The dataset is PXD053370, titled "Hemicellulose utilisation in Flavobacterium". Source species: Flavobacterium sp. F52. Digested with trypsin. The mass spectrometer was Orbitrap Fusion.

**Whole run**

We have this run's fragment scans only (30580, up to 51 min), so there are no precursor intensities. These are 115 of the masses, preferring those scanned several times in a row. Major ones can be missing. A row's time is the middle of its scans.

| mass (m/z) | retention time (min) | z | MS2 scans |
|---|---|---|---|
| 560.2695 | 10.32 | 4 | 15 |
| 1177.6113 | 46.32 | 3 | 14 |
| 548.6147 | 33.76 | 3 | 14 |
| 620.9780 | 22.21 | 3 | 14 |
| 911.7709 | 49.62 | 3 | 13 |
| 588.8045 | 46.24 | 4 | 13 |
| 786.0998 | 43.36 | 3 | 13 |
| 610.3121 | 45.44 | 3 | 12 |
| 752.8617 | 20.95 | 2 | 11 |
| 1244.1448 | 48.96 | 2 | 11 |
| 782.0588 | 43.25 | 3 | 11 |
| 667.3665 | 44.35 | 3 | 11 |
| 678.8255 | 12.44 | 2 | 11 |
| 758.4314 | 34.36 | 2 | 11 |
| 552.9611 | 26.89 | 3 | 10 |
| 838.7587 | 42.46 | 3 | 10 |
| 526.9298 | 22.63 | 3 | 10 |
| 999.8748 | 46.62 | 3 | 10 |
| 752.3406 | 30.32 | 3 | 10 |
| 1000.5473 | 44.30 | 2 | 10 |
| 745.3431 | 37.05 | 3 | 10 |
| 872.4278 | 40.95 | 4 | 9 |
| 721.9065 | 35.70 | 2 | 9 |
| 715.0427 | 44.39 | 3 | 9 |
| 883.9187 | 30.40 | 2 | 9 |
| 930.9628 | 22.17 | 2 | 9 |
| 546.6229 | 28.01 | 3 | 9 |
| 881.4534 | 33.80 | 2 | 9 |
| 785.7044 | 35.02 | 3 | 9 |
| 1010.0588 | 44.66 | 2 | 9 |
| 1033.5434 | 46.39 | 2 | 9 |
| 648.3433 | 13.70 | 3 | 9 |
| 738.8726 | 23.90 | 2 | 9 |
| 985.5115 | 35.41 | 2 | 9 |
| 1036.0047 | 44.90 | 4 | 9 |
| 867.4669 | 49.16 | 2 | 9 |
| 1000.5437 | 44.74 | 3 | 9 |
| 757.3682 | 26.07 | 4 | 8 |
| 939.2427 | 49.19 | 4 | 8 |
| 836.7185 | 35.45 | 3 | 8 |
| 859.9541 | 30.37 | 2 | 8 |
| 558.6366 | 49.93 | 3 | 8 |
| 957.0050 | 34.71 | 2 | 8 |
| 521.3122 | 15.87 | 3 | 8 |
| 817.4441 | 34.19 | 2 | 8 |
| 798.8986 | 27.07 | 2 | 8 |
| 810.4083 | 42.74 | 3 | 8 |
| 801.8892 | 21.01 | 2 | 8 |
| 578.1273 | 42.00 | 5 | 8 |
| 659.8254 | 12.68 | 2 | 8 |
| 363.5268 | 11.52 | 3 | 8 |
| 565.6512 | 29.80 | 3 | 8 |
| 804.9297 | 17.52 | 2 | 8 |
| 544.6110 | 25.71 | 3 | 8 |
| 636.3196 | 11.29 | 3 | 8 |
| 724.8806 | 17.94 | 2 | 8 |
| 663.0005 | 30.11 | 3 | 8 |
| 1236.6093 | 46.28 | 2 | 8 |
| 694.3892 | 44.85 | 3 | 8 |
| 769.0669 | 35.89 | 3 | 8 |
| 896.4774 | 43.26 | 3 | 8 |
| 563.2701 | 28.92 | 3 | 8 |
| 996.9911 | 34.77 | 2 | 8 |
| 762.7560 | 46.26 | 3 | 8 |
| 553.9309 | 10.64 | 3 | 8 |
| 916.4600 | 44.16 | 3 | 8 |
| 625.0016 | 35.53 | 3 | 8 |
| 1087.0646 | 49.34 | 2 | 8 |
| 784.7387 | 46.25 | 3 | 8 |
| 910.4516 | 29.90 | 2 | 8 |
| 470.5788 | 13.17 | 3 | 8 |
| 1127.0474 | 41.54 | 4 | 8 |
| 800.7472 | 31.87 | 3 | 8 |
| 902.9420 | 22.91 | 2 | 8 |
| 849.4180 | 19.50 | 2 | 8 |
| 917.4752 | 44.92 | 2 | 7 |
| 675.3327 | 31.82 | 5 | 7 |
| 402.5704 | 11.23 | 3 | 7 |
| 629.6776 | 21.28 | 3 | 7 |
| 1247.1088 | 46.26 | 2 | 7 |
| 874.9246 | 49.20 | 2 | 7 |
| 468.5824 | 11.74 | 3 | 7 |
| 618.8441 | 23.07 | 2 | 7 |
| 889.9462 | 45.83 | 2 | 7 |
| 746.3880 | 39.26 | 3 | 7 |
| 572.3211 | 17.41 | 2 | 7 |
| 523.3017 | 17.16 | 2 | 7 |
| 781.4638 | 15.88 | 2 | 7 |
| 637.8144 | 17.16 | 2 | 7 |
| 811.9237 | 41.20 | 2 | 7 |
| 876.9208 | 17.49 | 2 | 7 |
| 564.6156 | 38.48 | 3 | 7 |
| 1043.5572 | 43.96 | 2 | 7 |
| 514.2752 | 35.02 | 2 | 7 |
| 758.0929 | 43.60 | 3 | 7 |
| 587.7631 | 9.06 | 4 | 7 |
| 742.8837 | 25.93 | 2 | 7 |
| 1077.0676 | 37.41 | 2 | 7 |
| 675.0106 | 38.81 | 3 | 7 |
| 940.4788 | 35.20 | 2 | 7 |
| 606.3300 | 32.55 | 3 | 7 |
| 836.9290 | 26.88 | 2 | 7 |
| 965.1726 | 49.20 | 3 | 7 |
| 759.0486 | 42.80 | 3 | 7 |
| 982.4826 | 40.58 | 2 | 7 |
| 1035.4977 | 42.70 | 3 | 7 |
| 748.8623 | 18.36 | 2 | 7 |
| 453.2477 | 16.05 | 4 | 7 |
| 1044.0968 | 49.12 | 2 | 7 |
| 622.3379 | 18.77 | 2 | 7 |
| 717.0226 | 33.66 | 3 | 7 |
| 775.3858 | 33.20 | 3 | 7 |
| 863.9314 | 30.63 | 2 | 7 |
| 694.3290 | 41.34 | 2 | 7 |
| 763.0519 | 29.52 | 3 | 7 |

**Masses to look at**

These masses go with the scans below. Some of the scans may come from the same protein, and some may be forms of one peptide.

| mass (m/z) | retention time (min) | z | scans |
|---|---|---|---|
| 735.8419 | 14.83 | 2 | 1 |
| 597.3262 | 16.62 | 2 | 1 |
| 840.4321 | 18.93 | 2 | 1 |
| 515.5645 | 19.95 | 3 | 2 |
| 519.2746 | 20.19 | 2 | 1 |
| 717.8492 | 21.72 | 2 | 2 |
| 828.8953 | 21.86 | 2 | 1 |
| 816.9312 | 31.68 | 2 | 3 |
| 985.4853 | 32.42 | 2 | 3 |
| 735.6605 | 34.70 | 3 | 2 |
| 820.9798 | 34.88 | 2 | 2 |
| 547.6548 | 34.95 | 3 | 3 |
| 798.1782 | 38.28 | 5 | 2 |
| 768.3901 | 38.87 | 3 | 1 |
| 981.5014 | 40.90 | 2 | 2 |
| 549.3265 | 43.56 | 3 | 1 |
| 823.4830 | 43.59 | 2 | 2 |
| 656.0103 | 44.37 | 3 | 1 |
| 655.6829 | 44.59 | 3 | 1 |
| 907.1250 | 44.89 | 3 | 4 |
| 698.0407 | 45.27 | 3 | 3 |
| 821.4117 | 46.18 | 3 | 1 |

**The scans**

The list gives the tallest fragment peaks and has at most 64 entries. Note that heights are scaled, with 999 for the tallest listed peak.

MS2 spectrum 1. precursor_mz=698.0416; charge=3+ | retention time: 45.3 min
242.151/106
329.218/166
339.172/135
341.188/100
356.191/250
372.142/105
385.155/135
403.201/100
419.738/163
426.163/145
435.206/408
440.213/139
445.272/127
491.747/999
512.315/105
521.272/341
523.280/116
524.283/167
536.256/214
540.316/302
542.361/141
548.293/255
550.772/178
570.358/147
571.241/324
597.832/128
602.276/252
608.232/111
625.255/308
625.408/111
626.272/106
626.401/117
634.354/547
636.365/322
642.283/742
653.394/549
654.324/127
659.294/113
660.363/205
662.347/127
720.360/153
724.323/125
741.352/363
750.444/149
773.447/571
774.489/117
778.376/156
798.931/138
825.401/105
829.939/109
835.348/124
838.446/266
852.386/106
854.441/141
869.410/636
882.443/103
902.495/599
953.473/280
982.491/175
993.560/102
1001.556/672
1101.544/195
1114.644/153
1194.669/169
Potential peptides:
1. ALINQLPLEFDGFIQM(+15.99)VK (confidence 90%)
Peak labels: 329.218 y3-CH4SO, 356.191 internal INQ, 512.315 a5, 521.272 y4, 523.280 b5-NH3, 540.316 b5, 550.772 y9(2+), 570.358 y5-CH4SO, 602.276 internal PLEFD, 634.354 y5, 636.365 b6-NH3, 653.394 b6, 720.360 y12(2+), 750.444 b7, 838.446 y7, 953.473 y8

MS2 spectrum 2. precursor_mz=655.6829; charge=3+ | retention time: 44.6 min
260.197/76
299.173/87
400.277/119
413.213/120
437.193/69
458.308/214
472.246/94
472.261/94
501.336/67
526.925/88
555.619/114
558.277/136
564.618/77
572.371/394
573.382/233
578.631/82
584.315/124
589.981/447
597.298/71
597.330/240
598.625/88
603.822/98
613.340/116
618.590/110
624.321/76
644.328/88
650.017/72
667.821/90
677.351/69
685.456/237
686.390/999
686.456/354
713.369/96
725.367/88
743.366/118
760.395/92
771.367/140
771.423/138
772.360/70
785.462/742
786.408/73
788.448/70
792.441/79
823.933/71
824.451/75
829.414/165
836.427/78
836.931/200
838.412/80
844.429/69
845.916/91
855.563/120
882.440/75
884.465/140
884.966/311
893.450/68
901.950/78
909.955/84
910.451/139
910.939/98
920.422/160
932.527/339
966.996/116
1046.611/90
Potential peptides:
1. AIGQNLYC(+57.02)IFVNNGLLR (confidence 90%)
From: GMP synthase [glutamine-hydrolyzing] (guaA, A0A1G5E7M4, Flavobacterium anhuiense)
Peak labels: 413.213 internal IGQN, 458.308 y4, 597.330 b6, 650.017 parent-NH3(3+), 686.390 y6, 743.366 b7-NH3, 760.395 b7, 785.462 y7, 882.440 y15-NH3(2+), 920.422 b8, 932.527 y8
Likely co-fragmented peptide: FPVSNEKDLTDKSDIAGILAQLLK, 4+, precursor 654.61. Ions: 260.197 y2, 501.336 y4, 572.371 y5, 685.456 y6, 855.563 y8

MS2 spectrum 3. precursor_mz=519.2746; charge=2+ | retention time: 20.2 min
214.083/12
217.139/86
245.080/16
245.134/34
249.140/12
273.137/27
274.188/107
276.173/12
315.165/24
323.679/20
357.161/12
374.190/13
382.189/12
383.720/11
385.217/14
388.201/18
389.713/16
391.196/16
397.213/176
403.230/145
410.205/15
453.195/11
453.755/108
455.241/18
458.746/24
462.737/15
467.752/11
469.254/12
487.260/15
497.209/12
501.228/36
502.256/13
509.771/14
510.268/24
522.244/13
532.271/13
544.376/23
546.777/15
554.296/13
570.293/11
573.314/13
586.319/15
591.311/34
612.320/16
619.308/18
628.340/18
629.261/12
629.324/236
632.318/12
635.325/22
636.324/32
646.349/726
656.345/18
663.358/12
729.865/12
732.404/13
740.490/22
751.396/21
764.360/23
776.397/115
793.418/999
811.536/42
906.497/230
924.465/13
Potential peptides:
1. MLFKDEVR (confidence 99%)
From: GMP synthase [glutamine-hydrolyzing] (guaA, A0A1G5E7M4, Flavobacterium anhuiense)
Peak labels: 217.139 a2, 245.134 b2, 274.188 y2, 315.165 y5-NH3(2+), 323.679 y5(2+), 374.190 b3-H2O, 385.217 y3-H2O, 388.201 y6-H2O(2+), 391.196 internal FKD, 397.213 y6(2+), 403.230 y3, 453.755 y7(2+), 501.228 y4-NH3, 510.268 parent-H2O(2+), 628.340 y5-H2O, 629.324 y5-NH3, 635.325 b5, 646.349 y5, 764.360 b6, 776.397 y6-NH3, 793.418 y6, 906.497 y7

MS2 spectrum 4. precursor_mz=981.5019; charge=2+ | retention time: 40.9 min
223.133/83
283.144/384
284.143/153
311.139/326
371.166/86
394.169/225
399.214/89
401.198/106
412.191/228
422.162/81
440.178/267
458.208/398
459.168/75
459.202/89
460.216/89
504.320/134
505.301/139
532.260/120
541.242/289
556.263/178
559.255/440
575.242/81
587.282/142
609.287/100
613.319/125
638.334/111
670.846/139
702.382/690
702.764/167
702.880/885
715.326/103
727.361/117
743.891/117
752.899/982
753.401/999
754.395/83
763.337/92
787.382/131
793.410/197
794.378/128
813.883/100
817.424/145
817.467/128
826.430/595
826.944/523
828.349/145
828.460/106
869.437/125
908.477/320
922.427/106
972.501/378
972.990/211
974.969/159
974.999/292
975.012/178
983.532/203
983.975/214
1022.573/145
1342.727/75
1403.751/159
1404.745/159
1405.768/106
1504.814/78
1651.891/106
Potential peptides:
1. FYFTPGDLGFQAIETKK (confidence 90%)
From: N-carbamoylputrescine amidase (SAMN02927916_2465, A0ABY0LRG4, Flavobacterium anhuiense)
Peak labels: 283.144 a2, 311.139 b2, 458.208 b3, 505.301 y4, 541.242 b4-H2O, 559.255 b4, 587.282 internal PGDLGF, 702.382 y13(2+), 702.880 y13(2+) iso1, 743.891 y14-H2O(2+), 752.899 y14(2+), 753.401 y14(2+) iso1, 817.424 y15-H2O(2+), 817.467 y7, 826.430 y15(2+), 828.349 b7, 972.501 parent-H2O(2+), 972.990 parent-NH3(2+), 1403.751 y13, 1404.745 y13 iso1, 1504.814 y14, 1651.891 y15

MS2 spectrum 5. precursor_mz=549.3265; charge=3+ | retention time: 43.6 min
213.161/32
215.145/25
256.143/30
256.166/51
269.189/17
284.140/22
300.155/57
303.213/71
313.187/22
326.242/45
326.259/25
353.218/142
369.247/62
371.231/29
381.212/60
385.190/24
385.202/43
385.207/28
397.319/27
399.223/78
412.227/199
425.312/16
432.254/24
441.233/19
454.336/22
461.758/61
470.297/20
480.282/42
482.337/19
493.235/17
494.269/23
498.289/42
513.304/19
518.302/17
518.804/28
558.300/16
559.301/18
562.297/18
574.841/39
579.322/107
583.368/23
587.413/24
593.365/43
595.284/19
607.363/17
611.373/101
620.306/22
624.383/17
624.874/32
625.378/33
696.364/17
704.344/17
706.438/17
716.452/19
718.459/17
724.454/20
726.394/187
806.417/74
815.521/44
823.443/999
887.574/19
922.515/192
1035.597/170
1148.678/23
Potential peptides:
1. ELGVVIIVPFFEKR (confidence 99%)
From: N-carbamoylputrescine amidase (SAMN02927916_2465, A0ABY0LRG4, Flavobacterium anhuiense)
Peak labels: 213.161 internal VI, 256.166 internal GVV, 300.155 b3, 303.213 y2, 326.242 internal VII, 369.247 internal LGVV, 381.212 b4-H2O, 399.223 b4, 412.227 y6(2+), 425.312 internal VVII, 432.254 y3, 461.758 y7(2+), 470.297 a5, 480.282 b5-H2O, 498.289 b5, 518.302 y8(2+), 562.297 y4-NH3, 574.841 y9(2+), 579.322 y4, 593.365 b6-H2O, 611.373 b6, 624.383 y10(2+), 706.438 b7-H2O, 724.454 b7, 726.394 y5, 806.417 y6-NH3, 823.443 y6, 922.515 y7, 1035.597 y8, 1148.678 y9

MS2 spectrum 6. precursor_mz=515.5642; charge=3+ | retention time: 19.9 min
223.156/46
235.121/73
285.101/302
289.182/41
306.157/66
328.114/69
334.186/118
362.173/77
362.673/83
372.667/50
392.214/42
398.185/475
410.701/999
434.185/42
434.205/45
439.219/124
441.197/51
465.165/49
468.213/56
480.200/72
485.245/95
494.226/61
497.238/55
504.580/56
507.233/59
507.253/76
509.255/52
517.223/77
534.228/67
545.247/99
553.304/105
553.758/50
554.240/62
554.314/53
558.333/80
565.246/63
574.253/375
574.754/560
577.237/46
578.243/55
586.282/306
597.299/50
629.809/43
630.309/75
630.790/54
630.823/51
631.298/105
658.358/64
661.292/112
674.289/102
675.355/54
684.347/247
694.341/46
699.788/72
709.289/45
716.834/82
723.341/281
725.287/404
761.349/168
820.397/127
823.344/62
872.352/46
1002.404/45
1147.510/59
Potential peptides:
1. M(+15.99)HIPDDPHFYEK (confidence 99%)
From: N-carbamoylputrescine amidase (SAMN02927916_2465, A0ABY0LRG4, Flavobacterium anhuiense)
Peak labels: 285.101 b2, 328.114 internal PDD, 334.186 b3-CH4SO, 362.173 y5(2+), 398.185 b3, 410.701 y6(2+), 439.219 y3, 441.197 internal IPDD, 468.213 y7(2+), 480.200 b8(2+), 494.226 parent-CH4SO(3+), 517.223 y8-NH3(2+), 545.247 internal PHFY, 565.246 y9-H2O(2+), 574.253 y9(2+), 577.237 internal HFYE, 586.282 y4, 630.790 y10(2+), 661.292 b6-CH4SO, 674.289 internal PHFYE, 699.788 b11(2+), 709.289 internal PDDPHF, 723.341 y5, 725.287 b6, 820.397 y6, 1147.510 y9
Likely co-fragmented peptide: AREQFEVMSYKR, 3+, precursor 515.26. Ions: 485.245 b4, 553.304 y4, 684.347 y5, 761.349 b6

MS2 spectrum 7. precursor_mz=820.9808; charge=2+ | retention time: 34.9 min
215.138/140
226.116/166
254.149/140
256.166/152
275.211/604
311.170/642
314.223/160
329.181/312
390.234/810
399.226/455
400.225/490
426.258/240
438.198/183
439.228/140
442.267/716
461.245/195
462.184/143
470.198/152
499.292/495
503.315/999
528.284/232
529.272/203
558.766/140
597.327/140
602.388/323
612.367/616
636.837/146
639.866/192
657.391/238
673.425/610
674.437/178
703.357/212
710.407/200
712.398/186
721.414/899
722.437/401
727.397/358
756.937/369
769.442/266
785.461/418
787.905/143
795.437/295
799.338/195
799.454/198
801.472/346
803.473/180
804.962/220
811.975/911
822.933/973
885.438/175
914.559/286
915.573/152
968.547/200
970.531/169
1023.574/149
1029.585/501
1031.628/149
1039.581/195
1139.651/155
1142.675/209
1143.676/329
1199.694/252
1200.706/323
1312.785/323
Potential peptides:
1. AKELGIDLQAVLDKK (confidence 99%)
From: Proton-dependent oligopeptide transporter, POT family (SAMN02927916_0508, A0ABY0L932, Flavobacterium anhuiense)
Peak labels: 275.211 y2, 311.170 b3-H2O, 329.181 b3, 390.234 y3, 399.226 internal LGID, 442.267 b4, 499.292 b5, 503.315 y4, 602.388 y5, 612.367 b6, 673.425 y6, 712.398 y13-H2O(2+), 721.414 y13(2+), 727.397 b7, 785.461 y14(2+), 801.472 y7, 811.975 parent-H2O(2+), 914.559 y8, 968.547 b9, 1029.585 y9, 1039.581 b10, 1142.675 y10, 1199.694 y11, 1200.706 y11 iso1, 1312.785 y12

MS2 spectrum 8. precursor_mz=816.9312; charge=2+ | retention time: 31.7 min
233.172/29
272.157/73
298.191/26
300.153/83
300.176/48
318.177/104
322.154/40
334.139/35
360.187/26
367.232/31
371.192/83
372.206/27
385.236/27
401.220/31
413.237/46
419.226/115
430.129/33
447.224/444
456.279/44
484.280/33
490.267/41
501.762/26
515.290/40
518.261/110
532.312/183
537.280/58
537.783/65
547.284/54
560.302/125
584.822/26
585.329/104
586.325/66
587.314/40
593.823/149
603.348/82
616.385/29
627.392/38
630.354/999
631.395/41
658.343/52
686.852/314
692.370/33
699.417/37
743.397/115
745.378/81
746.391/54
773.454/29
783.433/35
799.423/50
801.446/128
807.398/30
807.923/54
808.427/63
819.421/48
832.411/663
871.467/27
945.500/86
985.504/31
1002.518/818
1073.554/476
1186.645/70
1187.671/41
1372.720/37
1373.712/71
Potential peptides:
1. FLGELAGISDPETKR (confidence 99%)
From: GMP synthase [glutamine-hydrolyzing] (guaA, A0A1G5E7M4, Flavobacterium anhuiense)
Peak labels: 300.153 internal LGE, 318.177 b3, 371.192 internal GELA, 413.237 internal LGEL, 419.226 a4, 447.224 b4, 501.762 y9(2+), 515.290 y4-H2O, 532.312 a5, 537.280 y10(2+), 537.783 y10(2+) iso1, 560.302 b5, 584.822 y11-H2O(2+), 593.823 y11(2+), 630.354 y5, 658.343 y12(2+), 686.852 y13(2+), 743.397 y14(2+), 745.378 y6, 773.454 a8, 783.433 b8-H2O, 801.446 b8, 807.923 parent-H2O(2+), 808.427 parent-H2O(2+) iso1, 832.411 y7, 945.500 y8, 985.504 b10-H2O, 1002.518 y9, 1073.554 y10, 1186.645 y11

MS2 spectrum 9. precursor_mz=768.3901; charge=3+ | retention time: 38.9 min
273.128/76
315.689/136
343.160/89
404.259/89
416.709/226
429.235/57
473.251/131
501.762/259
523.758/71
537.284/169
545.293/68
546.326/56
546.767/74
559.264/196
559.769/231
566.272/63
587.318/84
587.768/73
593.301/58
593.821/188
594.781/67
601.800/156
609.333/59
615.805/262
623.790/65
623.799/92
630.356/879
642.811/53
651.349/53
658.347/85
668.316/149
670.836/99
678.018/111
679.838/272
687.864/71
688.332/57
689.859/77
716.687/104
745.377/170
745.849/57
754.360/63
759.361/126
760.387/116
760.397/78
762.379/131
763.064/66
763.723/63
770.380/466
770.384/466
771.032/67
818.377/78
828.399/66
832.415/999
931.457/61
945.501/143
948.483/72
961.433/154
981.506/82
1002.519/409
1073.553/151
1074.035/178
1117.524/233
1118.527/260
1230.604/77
Against scan 8, this peptide measures about 670.30 Da heavier. Shared peaks include scan 8's y7, y8, y9, y9(2+), y10, y10(2+), y11(2+) and y12(2+). Moved by the same mass: that scan's b4 to 1117.524 (b11 here), b5 to 1230.604 (b12 here).
Potential peptides:
1. GVDAGDRFLGELAGISDPETKR (confidence 99%)
From: GMP synthase [glutamine-hydrolyzing] (guaA, A0A1G5E7M4, Flavobacterium anhuiense)
Peak labels: 343.160 b4, 404.259 y3, 416.709 y7(2+), 473.251 y8(2+), 501.762 y9(2+), 537.284 y10(2+), 559.264 b11(2+), 559.769 b11(2+) iso1, 593.821 y11(2+), 615.805 b12(2+), 630.356 y5, 642.811 b13-NH3(2+), 658.347 y12(2+), 670.836 b14-H2O(2+), 678.018 y19(3+), 679.838 b14(2+), 745.377 y6, 762.379 parent-H2O(3+), 818.377 b8, 828.399 b17-H2O(2+), 832.415 y7, 931.457 b9, 945.501 y8, 1002.519 y9, 1073.553 y10, 1074.035 y20(2+), 1117.524 b11, 1118.527 b11 iso1, 1230.604 b12

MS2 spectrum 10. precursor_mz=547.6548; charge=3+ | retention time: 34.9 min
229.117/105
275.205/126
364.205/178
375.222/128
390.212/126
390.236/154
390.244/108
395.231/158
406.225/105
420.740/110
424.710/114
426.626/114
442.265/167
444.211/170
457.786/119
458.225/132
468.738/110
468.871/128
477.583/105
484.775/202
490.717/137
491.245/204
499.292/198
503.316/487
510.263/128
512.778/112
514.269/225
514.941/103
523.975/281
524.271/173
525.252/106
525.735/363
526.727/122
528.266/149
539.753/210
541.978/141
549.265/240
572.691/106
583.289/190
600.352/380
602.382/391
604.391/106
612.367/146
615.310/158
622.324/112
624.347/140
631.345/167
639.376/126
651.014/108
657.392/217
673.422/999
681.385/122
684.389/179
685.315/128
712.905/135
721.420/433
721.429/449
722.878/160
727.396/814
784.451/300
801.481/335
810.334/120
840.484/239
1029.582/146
Same neutral mass as scan 7, in a different charge state and at about the same time. Recurring here: that scan's y2, y3, y4, y5, y6, y7, y9 and y13(2+).
Potential peptides:
1. AKELGIDLQAVLDKK (confidence 99%)
From: Proton-dependent oligopeptide transporter, POT family (SAMN02927916_0508, A0ABY0L932, Flavobacterium anhuiense)
Peak labels: 229.117 internal ID, 275.205 y2, 364.205 b7(2+), 390.236 y3, 420.740 b8(2+), 442.265 b4, 457.786 y8(2+), 484.775 b9(2+), 499.292 b5, 503.316 y4, 523.975 y14(3+), 541.978 parent-NH3(3+), 600.352 y11(2+), 602.382 y5, 612.367 b6, 673.422 y6, 712.905 y13-NH3(2+), 721.420 y13(2+), 727.396 b7, 784.451 y7-NH3, 801.481 y7, 840.484 b8, 1029.582 y9

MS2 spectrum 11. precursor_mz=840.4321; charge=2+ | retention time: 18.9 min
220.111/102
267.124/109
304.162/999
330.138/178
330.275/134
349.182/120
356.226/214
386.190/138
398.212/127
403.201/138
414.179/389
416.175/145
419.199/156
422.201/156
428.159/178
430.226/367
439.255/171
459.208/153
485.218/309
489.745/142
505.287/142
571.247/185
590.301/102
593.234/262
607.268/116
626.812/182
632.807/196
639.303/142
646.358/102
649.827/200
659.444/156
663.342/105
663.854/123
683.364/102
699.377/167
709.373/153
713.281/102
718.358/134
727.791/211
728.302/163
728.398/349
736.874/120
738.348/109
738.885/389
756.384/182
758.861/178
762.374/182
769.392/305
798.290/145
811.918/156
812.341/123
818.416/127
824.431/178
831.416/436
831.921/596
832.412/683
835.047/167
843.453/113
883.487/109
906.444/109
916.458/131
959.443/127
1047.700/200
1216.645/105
Potential peptides:
1. FGGQGITIHPRPDER (confidence 60%)
2. something else (confidence 40%)
From: Pyridoxine 5'-phosphate synthase (pdxJ, A0AAC9CXT7, Flavobacterium anhuiense), if the peptide is right
Peak labels: 304.162 y2, 769.392 y6, 831.416 parent-H2O(2+), 831.921 parent-NH3(2+), 906.444 y7, 1216.645 y10-NH3

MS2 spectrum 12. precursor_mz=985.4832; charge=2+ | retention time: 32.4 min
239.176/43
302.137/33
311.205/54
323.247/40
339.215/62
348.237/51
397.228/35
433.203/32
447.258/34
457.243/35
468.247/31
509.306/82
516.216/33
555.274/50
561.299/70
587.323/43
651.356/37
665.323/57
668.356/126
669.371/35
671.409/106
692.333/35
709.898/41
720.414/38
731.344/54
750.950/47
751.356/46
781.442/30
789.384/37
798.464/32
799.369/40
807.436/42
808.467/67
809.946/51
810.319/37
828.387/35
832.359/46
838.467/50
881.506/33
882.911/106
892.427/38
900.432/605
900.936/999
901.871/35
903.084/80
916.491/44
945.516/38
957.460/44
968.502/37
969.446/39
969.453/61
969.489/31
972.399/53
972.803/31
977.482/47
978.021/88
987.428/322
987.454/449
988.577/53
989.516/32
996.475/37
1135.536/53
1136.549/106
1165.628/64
Potential peptides:
1. GIPQIYYGSEIGMGGDKGK (confidence 90%)
From: Glycosidase (SAMN02927916_0532, A0ABY0L7K2, Flavobacterium anhuiense)
Peak labels: 447.258 y4, 509.306 b5, 561.299 y6, 692.333 y7, 731.344 y14(2+), 900.432 y17(2+), 900.936 y17(2+) iso1, 1135.536 y12

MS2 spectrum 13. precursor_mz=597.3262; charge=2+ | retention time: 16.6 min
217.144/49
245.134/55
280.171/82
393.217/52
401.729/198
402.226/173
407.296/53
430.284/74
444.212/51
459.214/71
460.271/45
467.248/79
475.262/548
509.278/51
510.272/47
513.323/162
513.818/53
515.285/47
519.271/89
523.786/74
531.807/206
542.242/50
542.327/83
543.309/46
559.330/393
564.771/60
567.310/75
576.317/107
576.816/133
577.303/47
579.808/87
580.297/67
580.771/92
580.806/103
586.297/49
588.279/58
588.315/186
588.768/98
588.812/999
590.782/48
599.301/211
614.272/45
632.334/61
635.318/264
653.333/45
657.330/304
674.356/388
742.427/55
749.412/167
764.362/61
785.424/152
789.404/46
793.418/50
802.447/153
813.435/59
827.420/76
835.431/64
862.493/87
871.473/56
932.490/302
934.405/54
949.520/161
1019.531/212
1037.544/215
Compared with scan 3, the neutral mass is about 156.10 Da heavier. Recurring here: that scan's b2, b5 and b6. Moved by the same mass, divided by the ion's charge: scan 3's y2 to 430.284 (y3 here), y3 to 559.330 (y4 here), y5 to 802.447 (y6 here), y5(2+) to 401.729 (y6(2+) here), y6 to 949.520 (y7 here).
Potential peptides:
1. MLFKDEVRR (confidence 99%)
From: GMP synthase [glutamine-hydrolyzing] (guaA, A0A1G5E7M4, Flavobacterium anhuiense)
Peak labels: 245.134 b2, 280.171 y4(2+), 393.217 y6-NH3(2+), 401.729 y6(2+), 430.284 y3, 475.262 y7(2+), 510.272 b8(2+), 531.807 y8(2+), 559.330 y4, 588.315 parent-H2O(2+), 588.812 parent-NH3(2+), 635.318 b5, 657.330 y5-NH3, 674.356 y5, 764.362 b6, 785.424 y6-NH3, 802.447 y6, 932.490 y7-NH3, 949.520 y7, 1019.531 b8

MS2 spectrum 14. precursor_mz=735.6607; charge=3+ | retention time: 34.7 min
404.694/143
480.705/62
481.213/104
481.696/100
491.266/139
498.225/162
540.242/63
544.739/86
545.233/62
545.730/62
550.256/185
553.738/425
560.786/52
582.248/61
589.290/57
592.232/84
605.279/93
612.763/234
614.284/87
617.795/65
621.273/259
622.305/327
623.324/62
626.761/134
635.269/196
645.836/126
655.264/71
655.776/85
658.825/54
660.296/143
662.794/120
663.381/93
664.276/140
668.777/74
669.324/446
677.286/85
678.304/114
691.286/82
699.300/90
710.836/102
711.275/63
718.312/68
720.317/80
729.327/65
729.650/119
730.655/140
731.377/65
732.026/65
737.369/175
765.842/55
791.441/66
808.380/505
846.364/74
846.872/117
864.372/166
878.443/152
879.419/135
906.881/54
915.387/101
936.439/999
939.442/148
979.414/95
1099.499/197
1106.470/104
Potential peptides:
1. EKEQYGENQYGAWMNVMK (confidence 99%)
From: N-carbamoylputrescine amidase (SAMN02927916_2465, A0ABY0LRG4, Flavobacterium anhuiense)
Peak labels: 404.694 y6(2+), 480.705 b8-H2O(2+), 491.266 y4, 544.739 b9-H2O(2+), 550.256 y9(2+), 553.738 b9(2+), 605.279 y5-NH3, 614.284 y10(2+), 622.305 y5, 626.761 b10-NH3(2+), 635.269 b10(2+), 655.264 b11-NH3(2+), 660.296 b5-H2O, 662.794 y11-NH3(2+), 678.304 b5, 699.300 b12(2+), 729.650 parent-H2O(3+), 808.380 y6, 846.364 b7-H2O, 864.372 b7, 879.419 y7, 936.439 y8, 1099.499 y9, 1106.470 b9

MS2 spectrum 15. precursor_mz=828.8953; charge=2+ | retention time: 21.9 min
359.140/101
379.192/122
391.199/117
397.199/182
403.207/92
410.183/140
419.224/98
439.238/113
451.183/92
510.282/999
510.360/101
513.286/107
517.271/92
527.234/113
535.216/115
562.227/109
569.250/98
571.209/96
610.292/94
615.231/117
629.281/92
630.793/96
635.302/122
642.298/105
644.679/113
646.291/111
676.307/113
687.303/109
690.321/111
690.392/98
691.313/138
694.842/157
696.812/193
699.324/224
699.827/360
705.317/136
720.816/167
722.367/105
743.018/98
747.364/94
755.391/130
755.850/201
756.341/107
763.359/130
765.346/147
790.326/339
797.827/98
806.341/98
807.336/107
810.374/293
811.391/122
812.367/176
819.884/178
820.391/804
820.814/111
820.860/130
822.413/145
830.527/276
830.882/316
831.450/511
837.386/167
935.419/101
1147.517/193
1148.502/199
Relative to scan 6, this peptide measures about 112.11 Da heavier. The peaks in common include scan 6's y6 and y10(2+). Shifted by that mass: that scan's b2 to 397.199 (b3 here), b3 to 510.282 (b4 here), b6 to 837.386 (b7 here).
Potential peptides:
1. KMHIPDDPHFYEK (confidence 99%)
From: N-carbamoylputrescine amidase (SAMN02927916_2465, A0ABY0LRG4, Flavobacterium anhuiense)
Peak labels: 379.192 b3-H2O, 397.199 b3, 510.282 b4, 569.250 y4-NH3, 630.793 y10(2+), 690.321 y11-H2O(2+), 691.313 b11(2+), 699.324 y11(2+), 699.827 y11(2+) iso1, 722.367 b6, 819.884 parent-H2O(2+), 820.391 y6, 837.386 b7, 935.419 y7

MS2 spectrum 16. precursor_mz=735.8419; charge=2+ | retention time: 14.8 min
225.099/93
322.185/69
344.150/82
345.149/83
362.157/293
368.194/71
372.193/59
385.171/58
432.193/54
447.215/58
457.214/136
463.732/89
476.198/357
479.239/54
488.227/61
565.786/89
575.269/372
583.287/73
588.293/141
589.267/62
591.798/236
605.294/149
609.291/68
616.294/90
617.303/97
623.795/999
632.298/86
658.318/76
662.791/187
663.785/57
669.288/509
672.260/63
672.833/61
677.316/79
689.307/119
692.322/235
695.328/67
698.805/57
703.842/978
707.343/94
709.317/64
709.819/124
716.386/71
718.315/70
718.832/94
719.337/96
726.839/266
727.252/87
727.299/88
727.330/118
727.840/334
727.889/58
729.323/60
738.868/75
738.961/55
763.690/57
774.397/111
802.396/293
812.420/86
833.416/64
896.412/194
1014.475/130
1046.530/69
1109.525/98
Potential peptides:
1. SHHNVGGLPDYM(+15.99)K (confidence 99%)
From: GMP synthase [glutamine-hydrolyzing] (guaA, A0A1G5E7M4, Flavobacterium anhuiense)
Peak labels: 225.099 b2, 344.150 b3-H2O, 362.157 b3, 457.214 y3, 476.198 b4, 575.269 b5, 589.267 b11(2+), 591.798 y11-CH4SO(2+), 605.294 y5-CH4SO, 623.795 y11(2+), 632.298 b6, 662.791 b12(2+), 669.288 y5, 689.307 b7, 692.322 y12(2+), 703.842 parent-CH4SO(2+), 726.839 parent-H2O(2+), 727.330 parent-NH3(2+), 774.397 a8, 802.396 b8, 896.412 y8, 1014.475 b10, 1109.525 y10

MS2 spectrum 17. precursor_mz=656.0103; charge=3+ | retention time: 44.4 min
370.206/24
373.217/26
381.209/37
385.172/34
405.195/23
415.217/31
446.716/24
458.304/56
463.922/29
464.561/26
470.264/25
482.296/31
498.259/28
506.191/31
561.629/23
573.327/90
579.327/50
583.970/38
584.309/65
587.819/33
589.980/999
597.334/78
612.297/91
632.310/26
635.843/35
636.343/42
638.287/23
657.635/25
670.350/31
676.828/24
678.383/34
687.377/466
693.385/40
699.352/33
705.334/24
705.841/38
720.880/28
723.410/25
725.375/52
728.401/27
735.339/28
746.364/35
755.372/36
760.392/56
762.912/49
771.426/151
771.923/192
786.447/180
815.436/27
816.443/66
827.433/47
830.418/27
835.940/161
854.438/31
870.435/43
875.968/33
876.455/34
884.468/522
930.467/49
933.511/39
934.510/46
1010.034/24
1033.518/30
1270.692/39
Against scan 2, the neutral mass is about 0.98 Da heavier. The peaks in common include that scan's b6, b7 and y4. Shifted by that mass: scan 2's y6 to 687.377, y7 to 786.447, y8 to 933.511.
Potential peptides:
1. AIGQNLYC(+57.02)IFVNN(+0.98)GLLR (confidence 98%)
From: GMP synthase [glutamine-hydrolyzing] (guaA, A0A1G5E7M4, Flavobacterium anhuiense)
Peak labels: 370.206 b4, 458.304 y4, 573.327 y5, 579.327 b6-H2O, 597.334 b6, 670.350 y6-NH3, 676.828 y11-NH3(2+), 687.377 y6, 760.392 b7, 786.447 y7, 854.438 y14-NH3(2+), 933.511 y8, 934.510 y8 iso1, 1033.518 b9

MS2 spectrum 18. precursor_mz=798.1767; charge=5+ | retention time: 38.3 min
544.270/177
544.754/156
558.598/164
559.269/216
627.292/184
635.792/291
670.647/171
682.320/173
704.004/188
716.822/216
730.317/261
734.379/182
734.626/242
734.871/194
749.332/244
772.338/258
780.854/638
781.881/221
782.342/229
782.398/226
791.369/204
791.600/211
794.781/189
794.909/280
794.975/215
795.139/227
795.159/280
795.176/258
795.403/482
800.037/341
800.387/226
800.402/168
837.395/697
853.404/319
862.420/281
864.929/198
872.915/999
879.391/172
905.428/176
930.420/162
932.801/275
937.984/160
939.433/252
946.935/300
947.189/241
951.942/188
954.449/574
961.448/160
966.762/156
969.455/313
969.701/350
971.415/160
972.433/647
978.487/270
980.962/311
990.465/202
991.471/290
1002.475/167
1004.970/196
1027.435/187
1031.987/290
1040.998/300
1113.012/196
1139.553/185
Potential peptides:
1. LASTHDVEYAAYKIEGETTYAIQYHPEVYHSTDGK (confidence 90%)
From: GMP synthase [glutamine-hydrolyzing] (guaA, A0A1G5E7M4, Flavobacterium anhuiense)
Peak labels: 558.598 y14(3+), 704.004 y18(3+), 716.822 y12(2+), 772.338 y13-NH3(2+), 780.854 y13(2+), 781.881 b14(2+), 794.781 parent-NH3(5+), 794.975 parent-NH3(5+) iso1, 795.176 parent-NH3(5+) iso2, 837.395 y14(2+), 853.404 b8, 872.915 y15(2+), 939.433 b17(2+), 954.449 y16(2+), 980.962 b18-H2O(2+), 1004.970 y17(2+), 1031.987 b19-NH3(2+), 1113.012 b20-H2O(2+)

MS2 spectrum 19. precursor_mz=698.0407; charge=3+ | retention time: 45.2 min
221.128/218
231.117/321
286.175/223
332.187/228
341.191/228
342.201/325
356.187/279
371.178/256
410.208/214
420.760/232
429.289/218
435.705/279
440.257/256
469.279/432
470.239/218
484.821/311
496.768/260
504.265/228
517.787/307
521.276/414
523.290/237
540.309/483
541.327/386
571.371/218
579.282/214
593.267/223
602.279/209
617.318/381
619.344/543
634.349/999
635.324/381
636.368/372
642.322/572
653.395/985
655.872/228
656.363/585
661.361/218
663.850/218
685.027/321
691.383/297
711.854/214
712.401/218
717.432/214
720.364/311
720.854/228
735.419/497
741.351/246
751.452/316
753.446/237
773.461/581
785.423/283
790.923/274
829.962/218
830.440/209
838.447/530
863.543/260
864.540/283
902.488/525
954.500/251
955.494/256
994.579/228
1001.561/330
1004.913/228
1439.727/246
The same precursor as scan 1 and at about the same time. Shared peaks include scan 1's b5, b6, y4, y5, y7 and y12(2+).
Potential peptides:
1. ALINQLPLEFDGFIQM(+15.99)VK (confidence 90%)
Peak labels: 469.279 internal LINQ, 521.276 y4, 523.290 b5-NH3, 540.309 b5, 602.279 internal PLEFD, 634.349 y5, 636.368 b6-NH3, 653.395 b6, 711.854 y12-NH3(2+), 717.432 y6-CH4SO, 720.364 y12(2+), 838.447 y7, 863.543 b8, 864.540 b8 iso1, 954.500 y16(2+), 1439.727 y12

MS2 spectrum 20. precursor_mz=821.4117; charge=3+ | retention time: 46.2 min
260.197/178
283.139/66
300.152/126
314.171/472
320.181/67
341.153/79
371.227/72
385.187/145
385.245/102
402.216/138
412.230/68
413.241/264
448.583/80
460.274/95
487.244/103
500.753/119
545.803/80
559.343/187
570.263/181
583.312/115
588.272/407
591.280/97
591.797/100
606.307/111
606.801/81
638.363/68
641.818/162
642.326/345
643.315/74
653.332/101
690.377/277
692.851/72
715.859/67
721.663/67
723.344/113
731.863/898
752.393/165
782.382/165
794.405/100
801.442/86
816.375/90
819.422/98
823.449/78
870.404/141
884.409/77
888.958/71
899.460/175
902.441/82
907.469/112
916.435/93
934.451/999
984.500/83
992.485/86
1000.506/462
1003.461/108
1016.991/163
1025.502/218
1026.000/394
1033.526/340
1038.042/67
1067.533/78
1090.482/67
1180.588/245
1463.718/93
Potential peptides:
1. IAEVPQNFTPNAFVDEMVAELK (confidence 99%)
From: GMP synthase [glutamine-hydrolyzing] (guaA, A0A1G5E7M4, Flavobacterium anhuiense)
Peak labels: 260.197 y2, 283.139 internal PNA, 300.152 internal AEV, 314.171 b3, 371.227 y3-H2O, 385.245 a4, 413.241 b4, 460.274 y4, 559.343 y5, 588.272 internal PQNFT, 638.363 b6, 690.377 y6, 723.344 y13-NH3(2+), 731.863 y13(2+), 752.393 b7, 782.382 y14(2+), 819.422 y7, 899.460 b8, 916.435 y8-H2O, 934.451 y8, 1000.506 b9, 1016.991 y18-NH3(2+), 1025.502 y18(2+), 1026.000 y18(2+) iso1, 1033.526 y9, 1180.588 y10

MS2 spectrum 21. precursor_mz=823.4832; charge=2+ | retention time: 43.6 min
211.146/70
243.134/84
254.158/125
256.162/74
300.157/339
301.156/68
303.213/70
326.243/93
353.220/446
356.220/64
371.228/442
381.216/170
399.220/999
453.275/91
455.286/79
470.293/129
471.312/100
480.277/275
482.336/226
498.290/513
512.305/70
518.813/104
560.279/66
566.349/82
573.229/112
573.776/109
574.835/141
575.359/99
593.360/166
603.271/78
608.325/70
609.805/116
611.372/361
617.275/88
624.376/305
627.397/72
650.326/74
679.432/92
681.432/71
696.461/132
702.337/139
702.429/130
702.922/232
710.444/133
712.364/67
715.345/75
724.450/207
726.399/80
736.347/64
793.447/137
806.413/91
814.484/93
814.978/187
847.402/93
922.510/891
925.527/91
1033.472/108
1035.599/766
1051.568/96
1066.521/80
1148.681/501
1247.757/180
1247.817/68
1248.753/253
Same neutral mass as scan 5, at another charge and at about the same time. Shared peaks include scan 5's b7, y2, y5, y7, y8, y9, y9(2+) and y10(2+).
Potential peptides:
1. ELGVVIIVPFFEKR (confidence 99%)
From: N-carbamoylputrescine amidase (SAMN02927916_2465, A0ABY0LRG4, Flavobacterium anhuiense)
Peak labels: 243.134 b2, 300.157 b3, 303.213 y2, 326.243 internal VII, 371.228 a4, 381.216 b4-H2O, 399.220 b4, 470.293 a5, 480.277 b5-H2O, 498.290 b5, 574.835 y9(2+), 593.360 b6-H2O, 611.372 b6, 624.376 y10(2+), 696.461 a7, 702.429 y12(2+), 724.450 b7, 726.399 y5, 806.413 y6-NH3, 814.484 parent-H2O(2+), 814.978 parent-NH3(2+), 922.510 y7, 1035.599 y8, 1148.681 y9, 1247.757 y10, 1248.753 y10 iso1

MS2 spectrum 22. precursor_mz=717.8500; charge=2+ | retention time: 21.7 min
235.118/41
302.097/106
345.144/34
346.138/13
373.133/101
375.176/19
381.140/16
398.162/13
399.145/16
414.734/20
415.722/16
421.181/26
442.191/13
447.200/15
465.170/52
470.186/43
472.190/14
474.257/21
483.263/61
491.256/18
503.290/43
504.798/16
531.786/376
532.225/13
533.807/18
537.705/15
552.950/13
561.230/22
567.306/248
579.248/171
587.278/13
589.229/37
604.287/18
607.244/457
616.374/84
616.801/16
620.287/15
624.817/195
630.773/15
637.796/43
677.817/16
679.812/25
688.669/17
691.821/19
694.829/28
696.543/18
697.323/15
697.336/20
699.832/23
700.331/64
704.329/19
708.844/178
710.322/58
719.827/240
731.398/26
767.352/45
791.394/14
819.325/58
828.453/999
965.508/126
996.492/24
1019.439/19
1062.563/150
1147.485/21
Potential peptides:
1. GEDAPHPDLSQIR (confidence 99%)
From: GMP synthase [glutamine-hydrolyzing] (guaA, A0A1G5E7M4, Flavobacterium anhuiense)
Peak labels: 235.118 internal PH, 302.097 b3, 373.133 b4, 414.734 y7(2+), 421.181 internal DAPH, 442.191 a5, 470.186 b5, 474.257 y8-H2O(2+), 483.263 y8(2+), 503.290 y4, 531.786 y9(2+), 567.306 y10(2+), 579.248 a6, 589.229 b6-H2O, 607.244 b6, 616.374 y5, 624.817 y11(2+), 708.844 parent-H2O(2+), 731.398 y6, 819.325 b8, 828.453 y7, 965.508 y8, 1019.439 b10, 1062.563 y9, 1147.485 b11

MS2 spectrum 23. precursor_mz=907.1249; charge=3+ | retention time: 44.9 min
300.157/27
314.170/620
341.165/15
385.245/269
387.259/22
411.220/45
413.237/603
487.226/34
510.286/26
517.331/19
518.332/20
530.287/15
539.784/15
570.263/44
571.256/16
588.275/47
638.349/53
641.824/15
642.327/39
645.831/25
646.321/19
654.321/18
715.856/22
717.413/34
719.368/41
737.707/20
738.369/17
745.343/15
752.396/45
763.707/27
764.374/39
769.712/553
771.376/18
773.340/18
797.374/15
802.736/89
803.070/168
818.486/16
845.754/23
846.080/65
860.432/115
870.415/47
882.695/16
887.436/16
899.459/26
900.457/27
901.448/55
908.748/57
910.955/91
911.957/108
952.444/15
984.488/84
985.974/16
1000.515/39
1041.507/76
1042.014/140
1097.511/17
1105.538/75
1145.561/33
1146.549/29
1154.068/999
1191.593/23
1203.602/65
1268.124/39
Against scan 20, this peptide measures about 257.14 Da heavier. Shared peaks include scan 20's b3, b4, b6, b7, b8 and b9. Moved by the same mass, divided by the ion's charge: that scan's y2 to 517.331 (y4 here), y4 to 717.413 (y6 here), y8 to 1191.593 (y10 here), y13(2+) to 860.432 (y15(2+) here), y14(2+) to 910.955 (y16(2+) here).
Potential peptides:
1. IAEVPQNFTPNAFVDEMVAELKEK (confidence 99%)
From: GMP synthase [glutamine-hydrolyzing] (guaA, A0A1G5E7M4, Flavobacterium anhuiense)
Peak labels: 314.170 b3, 385.245 a4, 413.237 b4, 487.226 internal PQNF, 510.286 b5, 517.331 y4, 588.275 internal PQNFT, 638.349 b6, 645.831 y11(2+), 717.413 y6, 719.368 y12(2+), 752.396 b7, 802.736 y21(3+), 803.070 y21(3+) iso1, 845.754 y22(3+), 860.432 y15(2+), 899.459 b8, 900.457 b8 iso1, 901.448 parent-NH3(3+), 910.955 y16(2+), 984.488 y17(2+), 1000.515 b9, 1041.507 y18(2+), 1042.014 y18(2+) iso1, 1105.538 y19(2+), 1145.561 y20-NH3(2+), 1154.068 y20(2+), 1191.593 y10, 1203.602 y21(2+), 1268.124 y22(2+)

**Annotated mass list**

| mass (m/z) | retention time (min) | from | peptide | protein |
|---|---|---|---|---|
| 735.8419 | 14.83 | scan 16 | SHHNVGGLPDYM(+15.99)K | guaA |
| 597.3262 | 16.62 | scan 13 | MLFKDEVRR | guaA |
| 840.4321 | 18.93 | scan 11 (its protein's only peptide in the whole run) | FGGQGITIHPRPDER (uncertain) | pdxJ, if the peptide is right (rests on one peptide) |
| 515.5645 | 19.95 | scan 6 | M(+15.99)HIPDDPHFYEK | N-carbamoylputrescine amidase (A0ABY0LRG4) |
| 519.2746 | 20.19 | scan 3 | MLFKDEVR | guaA |
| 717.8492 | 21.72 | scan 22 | GEDAPHPDLSQIR | guaA |
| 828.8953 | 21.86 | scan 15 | KMHIPDDPHFYEK | N-carbamoylputrescine amidase (A0ABY0LRG4) |
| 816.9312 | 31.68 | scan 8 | FLGELAGISDPETKR | guaA |
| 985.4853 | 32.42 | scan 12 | GIPQIYYGSEIGMGGDKGK | Glycosidase (A0ABY0L7K2) |
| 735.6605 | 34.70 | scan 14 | EKEQYGENQYGAWMNVMK | N-carbamoylputrescine amidase (A0ABY0LRG4) |
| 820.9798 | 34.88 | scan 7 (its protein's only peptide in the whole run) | AKELGIDLQAVLDKK | Proton-dependent oligopeptide transporter, POT family (A0ABY0L932) (rests on one peptide) |
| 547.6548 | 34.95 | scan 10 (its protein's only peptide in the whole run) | AKELGIDLQAVLDKK | Proton-dependent oligopeptide transporter, POT family (A0ABY0L932) (rests on one peptide) |
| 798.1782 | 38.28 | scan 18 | LASTHDVEYAAYKIEGETTYAIQYHPEVYHSTDGK | guaA |
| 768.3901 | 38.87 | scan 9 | GVDAGDRFLGELAGISDPETKR | guaA |
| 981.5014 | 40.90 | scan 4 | FYFTPGDLGFQAIETKK | N-carbamoylputrescine amidase (A0ABY0LRG4) |
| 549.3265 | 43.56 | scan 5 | ELGVVIIVPFFEKR | N-carbamoylputrescine amidase (A0ABY0LRG4) |
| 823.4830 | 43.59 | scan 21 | ELGVVIIVPFFEKR | N-carbamoylputrescine amidase (A0ABY0LRG4) |
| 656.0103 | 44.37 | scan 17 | AIGQNLYC(+57.02)IFVNN(+0.98)GLLR | guaA |
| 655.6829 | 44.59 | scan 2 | AIGQNLYC(+57.02)IFVNNGLLR | guaA |
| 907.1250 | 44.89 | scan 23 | IAEVPQNFTPNAFVDEMVAELKEK | guaA |
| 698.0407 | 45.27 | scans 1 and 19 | ALINQLPLEFDGFIQM(+15.99)VK | - |
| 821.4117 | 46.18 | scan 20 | IAEVPQNFTPNAFVDEMVAELK | guaA |

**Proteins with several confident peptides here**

- Scans 2, 3, 8, 9, 13, 16, 17, 18, 20, 22 and 23: 10 peptides of GMP synthase [glutamine-hydrolyzing] (guaA, A0A1G5E7M4, Flavobacterium anhuiense). These scans cover residues 58-70, 143-177, 187-210, 236-252, 272-293, 341-353 and 362-370 of its 509 residues.
- Scans 4, 5, 6, 14, 15 and 21: 5 peptides of N-carbamoylputrescine amidase (SAMN02927916_2465, A0ABY0LRG4, Flavobacterium anhuiense). These scans cover residues 88-101, 125-154 and 194-211 of its 303 residues.